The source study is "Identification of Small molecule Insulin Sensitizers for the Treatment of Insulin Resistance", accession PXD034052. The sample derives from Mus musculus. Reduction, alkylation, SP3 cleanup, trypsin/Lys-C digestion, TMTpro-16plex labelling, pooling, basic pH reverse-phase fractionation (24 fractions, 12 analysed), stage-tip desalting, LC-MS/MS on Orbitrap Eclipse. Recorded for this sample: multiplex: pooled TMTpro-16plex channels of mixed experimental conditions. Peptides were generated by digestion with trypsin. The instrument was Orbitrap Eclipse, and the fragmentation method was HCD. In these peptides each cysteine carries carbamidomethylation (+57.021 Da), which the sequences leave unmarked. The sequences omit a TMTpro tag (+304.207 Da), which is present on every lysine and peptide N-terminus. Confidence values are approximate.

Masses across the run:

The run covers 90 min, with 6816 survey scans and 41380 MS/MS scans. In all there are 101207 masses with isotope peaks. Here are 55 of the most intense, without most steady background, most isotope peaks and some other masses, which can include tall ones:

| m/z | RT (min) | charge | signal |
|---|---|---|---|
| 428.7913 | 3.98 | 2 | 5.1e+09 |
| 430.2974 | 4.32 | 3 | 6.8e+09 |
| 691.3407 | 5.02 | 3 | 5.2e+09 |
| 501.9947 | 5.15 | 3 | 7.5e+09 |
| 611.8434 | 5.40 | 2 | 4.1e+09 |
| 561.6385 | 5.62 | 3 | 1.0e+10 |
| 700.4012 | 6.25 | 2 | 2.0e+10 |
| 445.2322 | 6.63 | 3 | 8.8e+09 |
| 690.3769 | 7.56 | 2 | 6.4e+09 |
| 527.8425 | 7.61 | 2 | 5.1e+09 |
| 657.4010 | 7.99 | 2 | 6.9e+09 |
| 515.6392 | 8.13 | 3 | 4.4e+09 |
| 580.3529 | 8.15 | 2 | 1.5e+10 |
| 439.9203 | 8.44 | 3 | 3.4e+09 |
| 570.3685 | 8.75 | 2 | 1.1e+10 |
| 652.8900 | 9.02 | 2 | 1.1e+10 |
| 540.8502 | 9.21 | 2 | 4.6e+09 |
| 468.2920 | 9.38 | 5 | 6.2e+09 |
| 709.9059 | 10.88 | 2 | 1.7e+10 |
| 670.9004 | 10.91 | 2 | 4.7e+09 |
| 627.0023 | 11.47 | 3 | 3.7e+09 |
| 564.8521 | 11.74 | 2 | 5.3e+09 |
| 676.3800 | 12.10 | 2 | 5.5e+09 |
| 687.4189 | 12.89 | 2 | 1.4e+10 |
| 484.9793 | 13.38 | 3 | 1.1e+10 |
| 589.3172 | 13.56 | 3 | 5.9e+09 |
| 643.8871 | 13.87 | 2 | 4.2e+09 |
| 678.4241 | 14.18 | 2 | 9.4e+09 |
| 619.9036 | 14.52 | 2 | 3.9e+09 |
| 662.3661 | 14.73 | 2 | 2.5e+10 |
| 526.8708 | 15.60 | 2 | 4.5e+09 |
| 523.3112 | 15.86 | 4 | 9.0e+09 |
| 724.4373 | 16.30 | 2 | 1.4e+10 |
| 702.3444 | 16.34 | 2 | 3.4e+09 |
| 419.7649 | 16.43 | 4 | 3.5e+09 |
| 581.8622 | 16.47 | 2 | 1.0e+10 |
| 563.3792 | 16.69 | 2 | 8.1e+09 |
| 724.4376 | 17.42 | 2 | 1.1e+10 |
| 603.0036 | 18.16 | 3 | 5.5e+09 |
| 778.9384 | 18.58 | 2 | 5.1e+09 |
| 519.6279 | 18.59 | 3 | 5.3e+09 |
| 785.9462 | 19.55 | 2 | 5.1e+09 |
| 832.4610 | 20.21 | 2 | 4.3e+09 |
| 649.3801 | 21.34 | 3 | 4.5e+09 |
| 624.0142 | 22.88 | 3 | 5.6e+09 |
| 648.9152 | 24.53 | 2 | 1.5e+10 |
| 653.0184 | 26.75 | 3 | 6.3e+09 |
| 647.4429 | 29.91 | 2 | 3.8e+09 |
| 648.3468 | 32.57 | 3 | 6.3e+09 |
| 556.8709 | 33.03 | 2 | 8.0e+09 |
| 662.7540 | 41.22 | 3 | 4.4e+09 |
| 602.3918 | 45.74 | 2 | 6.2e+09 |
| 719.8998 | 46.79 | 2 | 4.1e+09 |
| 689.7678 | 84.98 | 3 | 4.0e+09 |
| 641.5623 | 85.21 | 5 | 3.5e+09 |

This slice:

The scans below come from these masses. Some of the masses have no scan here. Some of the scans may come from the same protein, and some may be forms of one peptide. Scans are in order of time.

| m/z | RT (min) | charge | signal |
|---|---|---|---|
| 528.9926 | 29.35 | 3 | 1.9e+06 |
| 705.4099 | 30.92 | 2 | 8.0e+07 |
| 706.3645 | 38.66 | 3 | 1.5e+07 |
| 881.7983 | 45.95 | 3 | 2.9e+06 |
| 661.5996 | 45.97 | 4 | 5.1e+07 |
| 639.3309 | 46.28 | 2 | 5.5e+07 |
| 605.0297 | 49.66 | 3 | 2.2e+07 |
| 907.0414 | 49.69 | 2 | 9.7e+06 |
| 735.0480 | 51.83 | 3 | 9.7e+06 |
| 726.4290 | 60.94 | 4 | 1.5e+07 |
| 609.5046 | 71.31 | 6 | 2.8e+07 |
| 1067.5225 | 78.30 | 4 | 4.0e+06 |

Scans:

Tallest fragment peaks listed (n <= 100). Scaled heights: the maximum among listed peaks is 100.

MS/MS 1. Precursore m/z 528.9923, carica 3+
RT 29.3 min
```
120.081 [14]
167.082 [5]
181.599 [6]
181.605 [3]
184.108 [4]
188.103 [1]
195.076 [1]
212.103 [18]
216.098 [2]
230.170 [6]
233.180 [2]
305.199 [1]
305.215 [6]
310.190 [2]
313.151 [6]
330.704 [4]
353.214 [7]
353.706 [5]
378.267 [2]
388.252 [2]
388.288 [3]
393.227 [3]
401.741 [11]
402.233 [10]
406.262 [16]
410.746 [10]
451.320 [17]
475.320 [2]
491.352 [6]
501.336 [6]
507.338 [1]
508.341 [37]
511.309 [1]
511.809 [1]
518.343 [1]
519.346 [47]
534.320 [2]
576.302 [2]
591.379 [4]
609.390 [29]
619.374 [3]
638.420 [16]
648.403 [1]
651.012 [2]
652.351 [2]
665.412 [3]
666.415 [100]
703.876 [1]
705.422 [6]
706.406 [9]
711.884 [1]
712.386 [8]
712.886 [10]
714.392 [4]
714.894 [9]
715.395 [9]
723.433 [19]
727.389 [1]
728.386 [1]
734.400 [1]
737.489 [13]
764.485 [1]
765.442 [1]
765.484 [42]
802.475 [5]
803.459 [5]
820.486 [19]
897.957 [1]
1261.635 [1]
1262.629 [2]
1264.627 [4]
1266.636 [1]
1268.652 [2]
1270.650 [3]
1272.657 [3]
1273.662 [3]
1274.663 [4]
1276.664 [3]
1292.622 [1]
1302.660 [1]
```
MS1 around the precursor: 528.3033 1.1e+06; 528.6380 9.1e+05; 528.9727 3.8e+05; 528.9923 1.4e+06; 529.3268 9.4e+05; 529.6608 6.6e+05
Fragment annotation:
451.32,y1
508.34,y2
609.39,y3
305.20,y3++
723.43,y4
820.49,y5
410.75,y5++
406.26,b1
519.35,b2
666.42,b3
765.48,b4
591.38,y3-H2O
705.42,y4-H2O
706.41,y4-NH3
353.21,y4-H2O++
353.71,y4-NH3++
802.48,y5-H2O
803.46,y5-NH3
401.74,y5-H2O++
402.23,y5-NH3++
501.34,b2-H2O
648.40,b3-H2O
378.27,a1
491.35,a2
638.42,a3
737.49,a4
184.11,internal PN-CO
188.10,internal NT-CO
212.10,internal PN
216.10,internal NT
313.15,internal PNT
120.08,Imm-F
305.22,tag ion
Possible peptides: {"TIFVPNTGK": "99%"}

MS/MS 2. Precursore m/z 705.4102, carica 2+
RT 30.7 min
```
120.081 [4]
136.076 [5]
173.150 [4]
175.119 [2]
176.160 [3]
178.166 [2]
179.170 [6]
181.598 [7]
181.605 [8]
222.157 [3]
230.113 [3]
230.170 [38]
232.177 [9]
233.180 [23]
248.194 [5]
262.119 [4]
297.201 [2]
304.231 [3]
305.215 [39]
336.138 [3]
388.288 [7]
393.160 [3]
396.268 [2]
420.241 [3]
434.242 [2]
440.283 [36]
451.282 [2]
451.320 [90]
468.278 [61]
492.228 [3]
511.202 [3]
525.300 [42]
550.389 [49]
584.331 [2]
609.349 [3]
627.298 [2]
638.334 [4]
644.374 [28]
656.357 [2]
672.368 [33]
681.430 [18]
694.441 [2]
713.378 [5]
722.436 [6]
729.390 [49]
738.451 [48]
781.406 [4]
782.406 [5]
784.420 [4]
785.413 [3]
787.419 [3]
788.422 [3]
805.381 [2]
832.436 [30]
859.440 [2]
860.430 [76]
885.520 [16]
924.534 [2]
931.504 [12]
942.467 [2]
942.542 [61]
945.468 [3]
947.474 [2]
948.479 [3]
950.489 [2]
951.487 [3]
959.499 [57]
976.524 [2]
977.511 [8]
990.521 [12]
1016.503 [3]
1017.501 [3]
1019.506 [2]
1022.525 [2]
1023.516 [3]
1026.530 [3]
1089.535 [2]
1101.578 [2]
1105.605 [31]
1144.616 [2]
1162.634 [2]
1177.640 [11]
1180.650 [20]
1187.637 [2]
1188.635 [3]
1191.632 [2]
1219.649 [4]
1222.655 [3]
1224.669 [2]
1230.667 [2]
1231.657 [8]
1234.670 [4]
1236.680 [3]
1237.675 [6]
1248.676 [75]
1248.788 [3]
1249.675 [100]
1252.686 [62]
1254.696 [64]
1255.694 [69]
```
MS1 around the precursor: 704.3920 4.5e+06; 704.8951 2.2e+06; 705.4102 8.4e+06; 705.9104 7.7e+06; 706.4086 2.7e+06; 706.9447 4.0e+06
Fragment annotation:
451.32,y1
550.39,y2
681.43,y3
738.45,y4
885.52,y5
942.54,y6
468.28,b1
525.30,b2
672.37,b3
729.39,b4
860.43,b5
959.50,b6
440.28,a1
644.37,a3
832.44,a5
931.50,a6
262.12,internal GFG
336.14,internal FGM
393.16,internal GFGM
120.08,Imm-F
136.08,Imm-Y
305.22,tag ion
Possible peptides: {"YGFGMVK": "99%"}

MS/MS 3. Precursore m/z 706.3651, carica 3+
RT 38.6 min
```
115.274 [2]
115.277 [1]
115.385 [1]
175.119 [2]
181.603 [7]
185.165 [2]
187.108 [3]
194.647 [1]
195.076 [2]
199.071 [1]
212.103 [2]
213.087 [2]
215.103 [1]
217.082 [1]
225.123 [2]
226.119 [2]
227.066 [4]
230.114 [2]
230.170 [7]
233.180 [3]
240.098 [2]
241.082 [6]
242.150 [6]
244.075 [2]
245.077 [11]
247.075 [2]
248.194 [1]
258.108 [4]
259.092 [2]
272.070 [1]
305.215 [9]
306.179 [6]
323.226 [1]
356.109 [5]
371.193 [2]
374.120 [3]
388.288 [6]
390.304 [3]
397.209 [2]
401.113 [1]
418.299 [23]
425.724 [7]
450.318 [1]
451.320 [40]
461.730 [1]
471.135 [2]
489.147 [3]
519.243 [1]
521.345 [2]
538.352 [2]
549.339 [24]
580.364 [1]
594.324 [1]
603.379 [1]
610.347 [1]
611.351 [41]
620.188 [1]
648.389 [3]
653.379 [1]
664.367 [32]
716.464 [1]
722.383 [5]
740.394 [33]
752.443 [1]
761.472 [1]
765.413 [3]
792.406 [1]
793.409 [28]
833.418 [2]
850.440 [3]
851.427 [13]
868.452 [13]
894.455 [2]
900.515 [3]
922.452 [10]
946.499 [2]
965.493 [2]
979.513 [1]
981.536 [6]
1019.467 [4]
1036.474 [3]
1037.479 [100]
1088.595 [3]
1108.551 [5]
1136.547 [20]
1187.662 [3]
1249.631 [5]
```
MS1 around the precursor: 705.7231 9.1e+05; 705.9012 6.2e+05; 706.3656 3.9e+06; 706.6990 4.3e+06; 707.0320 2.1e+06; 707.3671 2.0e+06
Fragment annotation:
451.32,y1
611.35,y2
306.18,y2++
740.39,y3
868.45,y4
981.54,y5
418.30,b1
549.34,b2
664.37,b3
793.41,b4
922.45,b5
1037.48,b6
1136.55,b7
1249.63,b8
594.32,y2-NH3
722.38,y3-H2O
850.44,y4-H2O
851.43,y4-NH3
425.72,y4-H2O++
1019.47,b6-H2O
390.30,a1
521.35,a2
765.41,a4
894.46,a5
1108.55,a7
187.11,internal DV-CO
215.10,internal DV
217.08,internal DE-CO
227.07,internal DE-H2O
230.11,internal QE-CO
240.10,internal QE-H2O
241.08,internal EE-H2O
242.15,internal LQ
245.08,internal DE
247.08,internal MD
258.11,internal QE
259.09,internal EE
356.11,internal DEE-H2O
371.19,internal LQE
374.12,internal DEE
489.15,internal DEED
305.22,tag ion
Possible peptides: {"LMDEEDVLQECK": "99%"}

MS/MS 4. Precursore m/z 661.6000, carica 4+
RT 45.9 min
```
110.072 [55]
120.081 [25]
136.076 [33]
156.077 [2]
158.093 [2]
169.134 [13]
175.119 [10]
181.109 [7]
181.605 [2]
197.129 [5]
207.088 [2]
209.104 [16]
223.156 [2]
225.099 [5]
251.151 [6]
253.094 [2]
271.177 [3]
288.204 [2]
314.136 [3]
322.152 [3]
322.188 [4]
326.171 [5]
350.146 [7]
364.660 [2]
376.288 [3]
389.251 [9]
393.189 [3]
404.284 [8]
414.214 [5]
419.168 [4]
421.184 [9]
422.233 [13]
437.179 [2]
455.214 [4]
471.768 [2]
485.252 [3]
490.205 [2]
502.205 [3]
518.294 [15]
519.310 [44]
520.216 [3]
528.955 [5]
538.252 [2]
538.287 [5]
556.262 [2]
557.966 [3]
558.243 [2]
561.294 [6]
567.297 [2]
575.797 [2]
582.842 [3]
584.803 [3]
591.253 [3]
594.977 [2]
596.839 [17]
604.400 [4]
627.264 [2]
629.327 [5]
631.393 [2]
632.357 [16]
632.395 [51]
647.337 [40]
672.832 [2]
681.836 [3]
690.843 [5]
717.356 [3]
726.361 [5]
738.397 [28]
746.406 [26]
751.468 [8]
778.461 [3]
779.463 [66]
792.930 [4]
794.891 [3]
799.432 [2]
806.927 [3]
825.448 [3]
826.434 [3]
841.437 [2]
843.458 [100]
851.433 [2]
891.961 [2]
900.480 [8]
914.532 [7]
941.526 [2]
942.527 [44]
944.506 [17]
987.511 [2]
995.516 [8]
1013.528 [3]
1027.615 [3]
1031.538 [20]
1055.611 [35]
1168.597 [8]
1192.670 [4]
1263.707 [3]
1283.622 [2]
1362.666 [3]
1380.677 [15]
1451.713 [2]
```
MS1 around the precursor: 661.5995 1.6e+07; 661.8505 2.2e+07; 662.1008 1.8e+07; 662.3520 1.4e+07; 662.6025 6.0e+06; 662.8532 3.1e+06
Fragment annotation:
175.12,y1
288.20,y2
389.25,y3
518.29,y4
647.34,y5
746.41,y6
843.46,y7
422.23,y7++
944.51,y8
1031.54,y9
1168.60,y10
584.80,y10++
1283.62,y11
1380.68,y12
690.84,y12++
1451.71,y13
726.36,y13++
794.89,y14++
851.43,y15++
404.28,b1
519.31,b2
632.40,b3
779.46,b4
942.53,b5
1055.61,b6
1192.67,b7
596.84,b7++
1263.71,b8
632.36,b8++
738.40,b10++
806.93,b11++
538.29,b11+++
567.30,b12+++
158.09,y1-NH3
271.18,y2-NH3
629.33,y5-H2O
825.45,y7-H2O
826.43,y7-NH3
1013.53,y9-H2O
575.80,y10-H2O++
1362.67,y12-H2O
681.84,y12-H2O++
717.36,y13-H2O++
841.44,b12-H2O++
891.96,b13-H2O++
376.29,a1
604.40,a3
751.47,a4
914.53,a5
1027.62,a6
169.13,internal PV-CO
181.11,internal HA-CO
197.13,internal PV
207.09,internal HS-H2O
209.10,internal HA
223.16,internal LH-CO
225.10,internal HS
251.15,internal LH
253.09,internal DH
322.19,internal LHA
326.17,internal PVE
350.15,internal PDH
414.21,internal YLH
421.18,internal HAPD
437.18,internal PDHS
455.21,internal PVEE
485.25,internal YLHA
556.26,internal PVEET
110.07,Imm-H
120.08,Imm-F
136.08,Imm-Y
Possible peptides: {"VDLFYLHAPDHSTPVEETLR": "99%"}

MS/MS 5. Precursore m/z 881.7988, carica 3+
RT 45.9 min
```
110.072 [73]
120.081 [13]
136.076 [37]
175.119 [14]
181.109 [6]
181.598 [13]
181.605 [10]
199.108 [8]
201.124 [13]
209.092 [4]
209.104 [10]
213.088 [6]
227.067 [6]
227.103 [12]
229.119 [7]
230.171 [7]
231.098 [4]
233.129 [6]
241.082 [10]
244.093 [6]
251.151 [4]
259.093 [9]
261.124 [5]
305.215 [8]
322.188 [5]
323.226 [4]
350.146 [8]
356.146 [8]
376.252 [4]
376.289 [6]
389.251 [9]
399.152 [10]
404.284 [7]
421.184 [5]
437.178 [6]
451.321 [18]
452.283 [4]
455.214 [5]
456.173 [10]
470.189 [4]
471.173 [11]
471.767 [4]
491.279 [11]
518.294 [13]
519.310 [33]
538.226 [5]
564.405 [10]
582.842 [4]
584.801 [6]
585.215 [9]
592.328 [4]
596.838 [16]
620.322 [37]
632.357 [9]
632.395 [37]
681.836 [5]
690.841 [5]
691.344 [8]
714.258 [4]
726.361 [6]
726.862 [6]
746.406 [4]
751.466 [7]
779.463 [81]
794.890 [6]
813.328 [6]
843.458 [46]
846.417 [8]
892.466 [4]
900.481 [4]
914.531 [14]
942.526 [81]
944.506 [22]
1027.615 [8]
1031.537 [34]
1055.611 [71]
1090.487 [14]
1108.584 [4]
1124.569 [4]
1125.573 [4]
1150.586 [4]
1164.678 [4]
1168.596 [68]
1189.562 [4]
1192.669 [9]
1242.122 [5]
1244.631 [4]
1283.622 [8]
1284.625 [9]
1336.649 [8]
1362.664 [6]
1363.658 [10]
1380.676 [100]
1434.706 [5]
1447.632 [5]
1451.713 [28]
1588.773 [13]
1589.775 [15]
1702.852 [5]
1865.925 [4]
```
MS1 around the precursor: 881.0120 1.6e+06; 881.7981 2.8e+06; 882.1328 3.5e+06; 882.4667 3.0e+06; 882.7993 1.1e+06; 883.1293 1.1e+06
The same neutral mass as scan 4, at another charge and at about the same time. Recurring here: that scan's y10, y10++, y11, y12, y12++, y13, y13++ and y14++.
Fragment annotation:
175.12,y1
389.25,y3
518.29,y4
746.41,y6
843.46,y7
944.51,y8
1031.54,y9
1168.60,y10
584.80,y10++
1283.62,y11
1380.68,y12
690.84,y12++
1451.71,y13
726.36,y13++
1588.77,y14
794.89,y14++
404.28,b1
519.31,b2
632.40,b3
779.46,b4
942.53,b5
1055.61,b6
1192.67,b7
596.84,b7++
632.36,b8++
1150.59,y10-H2O
1362.66,y12-H2O
1363.66,y12-NH3
681.84,y12-H2O++
376.29,a1
751.47,a4
914.53,a5
1027.62,a6
1164.68,a7
181.11,internal HA-CO
199.11,internal TP
201.12,internal DL-CO
209.10,internal HA
213.09,internal PD
229.12,internal DL
231.10,internal ET
241.08,internal EE-H2O
251.15,internal LH
259.09,internal EE
322.19,internal LHA
350.15,internal PDH
421.18,internal HAPD
437.18,internal PDHS
455.21,internal PVEE
538.23,internal PDHST
110.07,Imm-H
120.08,Imm-F
136.08,Imm-Y
305.22,tag ion
691.34,y12++ iso1
726.86,y13++ iso1
1284.63,y11 iso1
1589.78,y14 iso1
Possible peptides: {"VDLFYLHAPDHSTPVEETLR": "99%"}

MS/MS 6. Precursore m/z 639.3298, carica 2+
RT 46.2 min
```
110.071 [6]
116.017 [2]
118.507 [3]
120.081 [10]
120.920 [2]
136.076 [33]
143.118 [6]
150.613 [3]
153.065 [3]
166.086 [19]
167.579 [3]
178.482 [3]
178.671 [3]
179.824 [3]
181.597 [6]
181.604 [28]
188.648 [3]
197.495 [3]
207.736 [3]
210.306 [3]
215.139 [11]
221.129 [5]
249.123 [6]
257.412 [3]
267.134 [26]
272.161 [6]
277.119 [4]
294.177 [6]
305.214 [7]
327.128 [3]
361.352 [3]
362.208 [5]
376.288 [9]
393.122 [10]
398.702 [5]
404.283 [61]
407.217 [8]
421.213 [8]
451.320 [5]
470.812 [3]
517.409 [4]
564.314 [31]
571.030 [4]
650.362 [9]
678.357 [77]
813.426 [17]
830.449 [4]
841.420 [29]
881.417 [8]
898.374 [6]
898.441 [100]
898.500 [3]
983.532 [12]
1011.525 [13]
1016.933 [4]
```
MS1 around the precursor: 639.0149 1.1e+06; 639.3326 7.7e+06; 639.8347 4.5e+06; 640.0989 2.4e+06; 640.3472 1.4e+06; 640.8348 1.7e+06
Fragment annotation:
166.09,y1
267.13,y2
404.28,b1
564.31,b2
678.36,b3
841.42,b4
898.44,b5
1011.53,b6
249.12,y2-H2O
362.21,y3-H2O
881.42,b5-NH3
376.29,a1
650.36,a3
813.43,a4
983.53,a6
215.14,internal LT
272.16,internal GLT
120.08,Imm-F
136.08,Imm-Y
305.21,tag ion
Possible peptides: {"VCNYGLTF": "99%"}

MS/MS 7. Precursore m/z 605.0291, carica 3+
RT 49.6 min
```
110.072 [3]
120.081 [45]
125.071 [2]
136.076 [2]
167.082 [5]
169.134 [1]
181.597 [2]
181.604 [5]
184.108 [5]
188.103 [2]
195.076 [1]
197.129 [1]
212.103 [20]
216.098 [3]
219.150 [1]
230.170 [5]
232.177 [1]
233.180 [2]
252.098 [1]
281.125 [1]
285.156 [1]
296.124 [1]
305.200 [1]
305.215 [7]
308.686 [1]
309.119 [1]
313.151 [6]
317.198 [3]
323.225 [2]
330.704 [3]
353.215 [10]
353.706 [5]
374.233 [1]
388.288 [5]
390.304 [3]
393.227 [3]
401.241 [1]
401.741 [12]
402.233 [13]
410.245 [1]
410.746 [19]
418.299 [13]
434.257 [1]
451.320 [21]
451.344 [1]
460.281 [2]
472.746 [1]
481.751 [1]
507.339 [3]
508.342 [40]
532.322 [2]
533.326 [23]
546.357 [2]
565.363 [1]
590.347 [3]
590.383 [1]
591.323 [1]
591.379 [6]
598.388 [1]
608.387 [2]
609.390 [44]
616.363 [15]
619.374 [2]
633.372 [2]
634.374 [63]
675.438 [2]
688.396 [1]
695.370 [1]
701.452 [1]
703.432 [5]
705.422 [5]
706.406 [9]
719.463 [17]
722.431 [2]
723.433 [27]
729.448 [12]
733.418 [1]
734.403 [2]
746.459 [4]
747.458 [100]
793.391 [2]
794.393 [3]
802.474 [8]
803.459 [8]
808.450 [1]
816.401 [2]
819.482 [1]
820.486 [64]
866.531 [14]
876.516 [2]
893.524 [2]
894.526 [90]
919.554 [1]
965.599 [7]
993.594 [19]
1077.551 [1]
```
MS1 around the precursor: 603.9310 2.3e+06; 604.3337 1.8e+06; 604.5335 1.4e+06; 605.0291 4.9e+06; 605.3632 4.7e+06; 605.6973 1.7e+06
Relative to scan 1, the neutral mass is about 228.11 Da heavier. Shared peaks include that scan's y1, y2, y3, y3++, y4, y5 and y5++. Shifted by that mass: scan 1's b1 to 634.37 (b3 here), b2 to 747.46 (b4 here), b3 to 894.53 (b5 here), b4 to 993.59 (b6 here).
Fragment annotation:
451.32,y1
508.34,y2
609.39,y3
305.20,y3++
723.43,y4
820.49,y5
410.75,y5++
919.55,y6
460.28,y6++
418.30,b1
533.33,b2
634.37,b3
747.46,b4
894.53,b5
993.59,b6
591.38,y3-H2O
705.42,y4-H2O
706.41,y4-NH3
353.22,y4-H2O++
353.71,y4-NH3++
802.47,y5-H2O
803.46,y5-NH3
401.74,y5-H2O++
402.23,y5-NH3++
616.36,b3-H2O
729.45,b4-H2O
876.52,b5-H2O
390.30,a1
719.46,a4
866.53,a5
965.60,a6
169.13,internal VP-CO
184.11,internal PN-CO
188.10,internal NT-CO
197.13,internal VP
212.10,internal PN
216.10,internal NT
313.15,internal PNT
120.08,Imm-F
305.22,tag ion
Possible peptides: {"LDTIFVPNTGK": "99%"}

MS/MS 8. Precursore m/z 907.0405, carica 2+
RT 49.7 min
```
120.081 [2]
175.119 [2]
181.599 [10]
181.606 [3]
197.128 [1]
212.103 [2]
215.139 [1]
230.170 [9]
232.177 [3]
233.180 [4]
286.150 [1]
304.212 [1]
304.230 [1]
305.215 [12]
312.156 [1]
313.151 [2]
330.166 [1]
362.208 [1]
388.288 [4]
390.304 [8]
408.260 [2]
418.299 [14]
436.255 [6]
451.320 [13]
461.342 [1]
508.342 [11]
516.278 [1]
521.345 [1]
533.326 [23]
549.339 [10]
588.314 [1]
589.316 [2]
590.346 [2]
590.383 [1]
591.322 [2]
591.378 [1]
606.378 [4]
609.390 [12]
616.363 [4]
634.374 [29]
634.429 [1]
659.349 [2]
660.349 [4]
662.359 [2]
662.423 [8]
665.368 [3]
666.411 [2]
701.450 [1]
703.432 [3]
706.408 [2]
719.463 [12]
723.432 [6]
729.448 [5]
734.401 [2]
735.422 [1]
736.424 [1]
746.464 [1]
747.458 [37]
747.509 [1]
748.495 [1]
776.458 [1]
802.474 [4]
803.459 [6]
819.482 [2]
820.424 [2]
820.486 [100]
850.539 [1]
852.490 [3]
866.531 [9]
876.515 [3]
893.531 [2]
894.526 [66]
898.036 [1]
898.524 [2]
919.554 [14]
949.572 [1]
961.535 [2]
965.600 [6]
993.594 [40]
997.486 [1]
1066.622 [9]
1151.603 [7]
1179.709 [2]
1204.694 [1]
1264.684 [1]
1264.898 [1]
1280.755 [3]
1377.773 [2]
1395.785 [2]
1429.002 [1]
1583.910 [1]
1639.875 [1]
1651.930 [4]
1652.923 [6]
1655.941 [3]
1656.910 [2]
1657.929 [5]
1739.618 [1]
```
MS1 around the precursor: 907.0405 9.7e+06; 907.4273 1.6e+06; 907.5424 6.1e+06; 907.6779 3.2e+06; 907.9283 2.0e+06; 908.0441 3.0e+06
The same neutral mass as scan 7, in a different charge state and at about the same time. The peaks in common include that scan's b5, b6, y1, y2, y3, y4, y5 and y6.
Fragment annotation:
451.32,y1
508.34,y2
609.39,y3
723.43,y4
820.49,y5
919.55,y6
1066.62,y7
1179.71,y8
1280.76,y9
1395.79,y10
418.30,b1
533.33,b2
634.37,b3
747.46,b4
894.53,b5
993.59,b6
1204.69,b8
591.38,y3-H2O
706.41,y4-NH3
802.47,y5-H2O
803.46,y5-NH3
1377.77,y10-H2O
616.36,b3-H2O
729.45,b4-H2O
876.52,b5-H2O
390.30,a1
606.38,a3
719.46,a4
866.53,a5
965.60,a6
898.04,parent-H2O++
898.52,parent-NH3++
197.13,internal VP
212.10,internal PN
215.14,internal TI
312.16,internal DTI-H2O
313.15,internal PNT
330.17,internal DTI
362.21,internal TIF
120.08,Imm-F
305.22,tag ion
Possible peptides: {"LDTIFVPNTGK": "99%"}

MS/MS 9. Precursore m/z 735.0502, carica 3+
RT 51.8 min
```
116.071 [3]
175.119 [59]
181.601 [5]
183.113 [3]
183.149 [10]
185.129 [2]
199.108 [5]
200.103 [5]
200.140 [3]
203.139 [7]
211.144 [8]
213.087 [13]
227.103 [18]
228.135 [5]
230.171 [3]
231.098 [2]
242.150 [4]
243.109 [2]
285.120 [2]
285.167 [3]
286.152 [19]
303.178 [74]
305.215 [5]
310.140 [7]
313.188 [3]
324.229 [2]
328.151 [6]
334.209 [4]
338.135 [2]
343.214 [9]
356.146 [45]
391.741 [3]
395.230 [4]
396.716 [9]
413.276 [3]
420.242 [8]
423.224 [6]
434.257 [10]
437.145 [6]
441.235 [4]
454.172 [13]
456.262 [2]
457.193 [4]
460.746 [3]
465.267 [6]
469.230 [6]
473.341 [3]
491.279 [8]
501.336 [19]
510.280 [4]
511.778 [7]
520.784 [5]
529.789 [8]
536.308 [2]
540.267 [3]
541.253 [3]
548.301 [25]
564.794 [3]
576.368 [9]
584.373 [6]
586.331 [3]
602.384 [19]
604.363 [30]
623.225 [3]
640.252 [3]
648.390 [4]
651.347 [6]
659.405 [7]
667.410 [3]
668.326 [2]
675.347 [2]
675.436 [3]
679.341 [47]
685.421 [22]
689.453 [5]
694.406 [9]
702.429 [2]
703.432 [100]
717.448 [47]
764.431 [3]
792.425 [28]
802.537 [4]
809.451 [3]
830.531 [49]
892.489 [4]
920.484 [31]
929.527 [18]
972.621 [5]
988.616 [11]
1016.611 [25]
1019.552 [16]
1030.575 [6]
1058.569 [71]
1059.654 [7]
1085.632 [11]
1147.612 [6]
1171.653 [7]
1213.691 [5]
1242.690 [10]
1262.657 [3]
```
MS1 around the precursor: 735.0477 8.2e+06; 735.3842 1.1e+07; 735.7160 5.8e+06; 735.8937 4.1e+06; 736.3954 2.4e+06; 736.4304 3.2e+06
Fragment annotation:
203.14,y2
413.28,y4
420.24,b1
548.30,b2
679.34,b3
792.43,b4
920.48,b5
1019.55,b6
1147.61,b7
185.13,y2-H2O
651.35,a3
764.43,a4
892.49,a5
305.22,tag ion
Possible peptides: {"DQMLQVQNSTEPDPLLA": "99%"}

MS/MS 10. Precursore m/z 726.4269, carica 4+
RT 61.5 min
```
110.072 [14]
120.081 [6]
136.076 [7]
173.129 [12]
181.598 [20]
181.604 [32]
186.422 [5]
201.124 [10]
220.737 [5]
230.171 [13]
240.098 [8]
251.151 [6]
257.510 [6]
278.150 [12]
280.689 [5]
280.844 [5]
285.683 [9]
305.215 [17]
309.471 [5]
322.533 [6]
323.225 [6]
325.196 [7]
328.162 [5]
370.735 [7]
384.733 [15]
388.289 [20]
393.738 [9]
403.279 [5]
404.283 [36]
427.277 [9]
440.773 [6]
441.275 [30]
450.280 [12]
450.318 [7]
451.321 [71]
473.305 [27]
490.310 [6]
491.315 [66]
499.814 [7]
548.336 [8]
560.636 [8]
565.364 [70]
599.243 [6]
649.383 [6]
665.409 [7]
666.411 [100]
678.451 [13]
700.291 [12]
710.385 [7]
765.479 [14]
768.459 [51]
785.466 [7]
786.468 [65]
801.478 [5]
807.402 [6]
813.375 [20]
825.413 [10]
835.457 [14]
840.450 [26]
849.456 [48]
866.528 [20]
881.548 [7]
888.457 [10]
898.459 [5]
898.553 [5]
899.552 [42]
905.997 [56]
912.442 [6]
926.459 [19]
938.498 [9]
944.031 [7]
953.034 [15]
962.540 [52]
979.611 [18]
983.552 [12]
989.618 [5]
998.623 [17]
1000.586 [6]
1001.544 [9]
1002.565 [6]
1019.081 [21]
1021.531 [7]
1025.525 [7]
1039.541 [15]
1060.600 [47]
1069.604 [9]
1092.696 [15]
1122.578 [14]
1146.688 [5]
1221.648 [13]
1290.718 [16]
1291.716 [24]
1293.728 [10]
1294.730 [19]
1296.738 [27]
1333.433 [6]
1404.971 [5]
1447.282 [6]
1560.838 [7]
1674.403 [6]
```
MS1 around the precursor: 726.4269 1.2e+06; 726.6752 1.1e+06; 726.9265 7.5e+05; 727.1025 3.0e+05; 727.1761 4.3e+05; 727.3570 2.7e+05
Fragment annotation:
451.32,y1
565.36,y2
666.41,y3
765.48,y4
866.53,y5
979.61,y6
490.31,y6++
1092.70,y7
801.48,y12++
953.03,y15++
1002.57,y16++
404.28,b1
491.32,b2
786.47,b5
899.55,b6
998.62,b7
1560.84,b13
849.46,b14++
906.00,b15++
962.54,b16++
1019.08,b17++
1069.60,b18++
548.34,y2-NH3
649.38,y3-NH3
325.20,y3-NH3++
944.03,y15-H2O++
473.31,b2-H2O
768.46,b5-H2O
881.55,b6-H2O
840.45,b14-H2O++
1060.60,b18-H2O++
173.13,internal VT-CO
201.12,internal VT
251.15,internal HL
110.07,Imm-H
305.22,tag ion
Possible peptides: {"VSPPTLVTDSTGTHLILTVTNK": "99%"}

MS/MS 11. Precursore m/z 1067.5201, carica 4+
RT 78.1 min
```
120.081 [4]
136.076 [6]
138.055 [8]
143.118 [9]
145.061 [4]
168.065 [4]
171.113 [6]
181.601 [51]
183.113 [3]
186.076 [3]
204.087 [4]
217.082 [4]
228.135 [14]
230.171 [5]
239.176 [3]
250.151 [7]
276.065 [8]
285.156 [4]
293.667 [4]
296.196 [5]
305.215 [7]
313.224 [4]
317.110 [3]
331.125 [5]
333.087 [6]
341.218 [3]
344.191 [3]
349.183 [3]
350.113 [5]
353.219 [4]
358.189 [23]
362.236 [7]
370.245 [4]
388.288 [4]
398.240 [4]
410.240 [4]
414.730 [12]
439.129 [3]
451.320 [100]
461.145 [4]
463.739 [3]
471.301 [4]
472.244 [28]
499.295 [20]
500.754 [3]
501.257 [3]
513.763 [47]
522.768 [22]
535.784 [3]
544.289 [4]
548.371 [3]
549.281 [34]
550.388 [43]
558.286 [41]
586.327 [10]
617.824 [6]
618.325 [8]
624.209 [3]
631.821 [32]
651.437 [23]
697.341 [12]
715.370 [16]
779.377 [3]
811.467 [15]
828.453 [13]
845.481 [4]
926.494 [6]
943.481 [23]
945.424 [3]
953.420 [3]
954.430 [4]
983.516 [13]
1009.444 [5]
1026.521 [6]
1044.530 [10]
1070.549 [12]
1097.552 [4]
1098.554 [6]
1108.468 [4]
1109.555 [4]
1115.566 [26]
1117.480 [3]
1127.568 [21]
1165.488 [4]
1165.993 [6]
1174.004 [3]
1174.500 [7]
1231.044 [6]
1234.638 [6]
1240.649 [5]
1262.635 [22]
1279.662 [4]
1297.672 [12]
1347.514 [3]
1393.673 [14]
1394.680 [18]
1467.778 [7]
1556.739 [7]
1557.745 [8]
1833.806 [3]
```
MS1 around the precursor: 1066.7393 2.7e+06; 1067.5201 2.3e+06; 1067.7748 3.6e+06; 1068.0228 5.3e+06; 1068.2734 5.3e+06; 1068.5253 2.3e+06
Fragment annotation:
451.32,y1
550.39,y2
651.44,y3
811.47,y4
926.49,y5
983.52,y6
1070.55,y7
1127.57,y8
1240.65,y9
1297.67,y10
1467.78,y12
362.24,b1
499.30,b2
250.15,b2++
586.33,b3
293.67,b3++
715.37,b4
358.19,b4++
828.45,b5
414.73,b5++
943.48,b6
472.24,b6++
1044.53,b7
522.77,b7++
1115.57,b8
558.29,b8++
1262.64,b9
631.82,b9++
1393.67,b10
697.34,b10++
1556.74,b11
1174.00,b18++
1109.56,y8-H2O
1279.66,y10-H2O
349.18,b4-H2O++
1026.52,b7-H2O
513.76,b7-H2O++
1097.55,b8-H2O
549.28,b8-H2O++
1108.47,b17-NH3++
1165.49,b18-NH3++
471.30,a2
1234.64,a9
143.12,internal LG-CO
145.06,internal GS
171.11,internal LG
217.08,internal SE
228.14,internal NI
276.07,internal CD
285.16,internal GGLG
317.11,internal GSGD
331.13,internal SEN
333.09,internal CDG
341.22,internal NIL
398.24,internal NILG
439.13,internal YCD
461.15,internal CDGQ
120.08,Imm-F
136.08,Imm-Y
305.22,tag ion
1165.99,b18-NH3++ iso1
1174.50,b18++ iso1
1394.68,b10 iso1
1557.75,b11 iso1
Possible peptides: {"GHSELDTAFMYCDGQSENILGGLGLGLGSGDCTVK": "99%"}

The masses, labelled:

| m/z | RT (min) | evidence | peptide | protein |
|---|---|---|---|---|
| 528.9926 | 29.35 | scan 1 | TIFVPNTGK | Vdac3 |
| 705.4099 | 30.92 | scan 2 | YGFGMVK | Vdac3 |
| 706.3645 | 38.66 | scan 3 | LMDEEDVLQECK | Ppp6r3 |
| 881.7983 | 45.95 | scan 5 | VDLFYLHAPDHSTPVEETLR | Akr7a2 |
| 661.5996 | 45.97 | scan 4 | VDLFYLHAPDHSTPVEETLR | Akr7a2 |
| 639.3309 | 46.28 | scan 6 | VCNYGLTF | Vdac3 |
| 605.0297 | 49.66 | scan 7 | LDTIFVPNTGK | Vdac3 |
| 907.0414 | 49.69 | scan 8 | LDTIFVPNTGK | Vdac3 |
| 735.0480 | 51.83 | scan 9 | DQMLQVQNSTEPDPLLA | Ppp6r3 |
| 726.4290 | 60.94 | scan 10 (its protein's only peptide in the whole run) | VSPPTLVTDSTGTHLILTVTNK | Mrtfa (rests on one peptide) |
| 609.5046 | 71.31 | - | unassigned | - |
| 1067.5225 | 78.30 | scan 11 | GHSELDTAFMYCDGQSENILGGLGLGLGSGDCTVK | Akr7a2 |

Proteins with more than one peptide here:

- Scans 1, 2, 6, 7 and 8: 4 peptides of Non-selective voltage-gated ion channel VDAC3 (Vdac3, Q60931). These scans cover residues 22-28, 64-71 and 99-109 of its 283 residues.
- Scans 3 and 9: 2 peptides of Serine/threonine-protein phosphatase 6 regulatory subunit 3 (Ppp6r3, Q922D4). These scans cover residues 27-38 and 224-240 of its 844 residues.
- Scans 4, 5 and 11: 2 peptides of Aflatoxin B1 aldehyde reductase member 2 (Akr7a2, Q8CG76). These scans cover residues 75-109 and 143-162 of its 367 residues.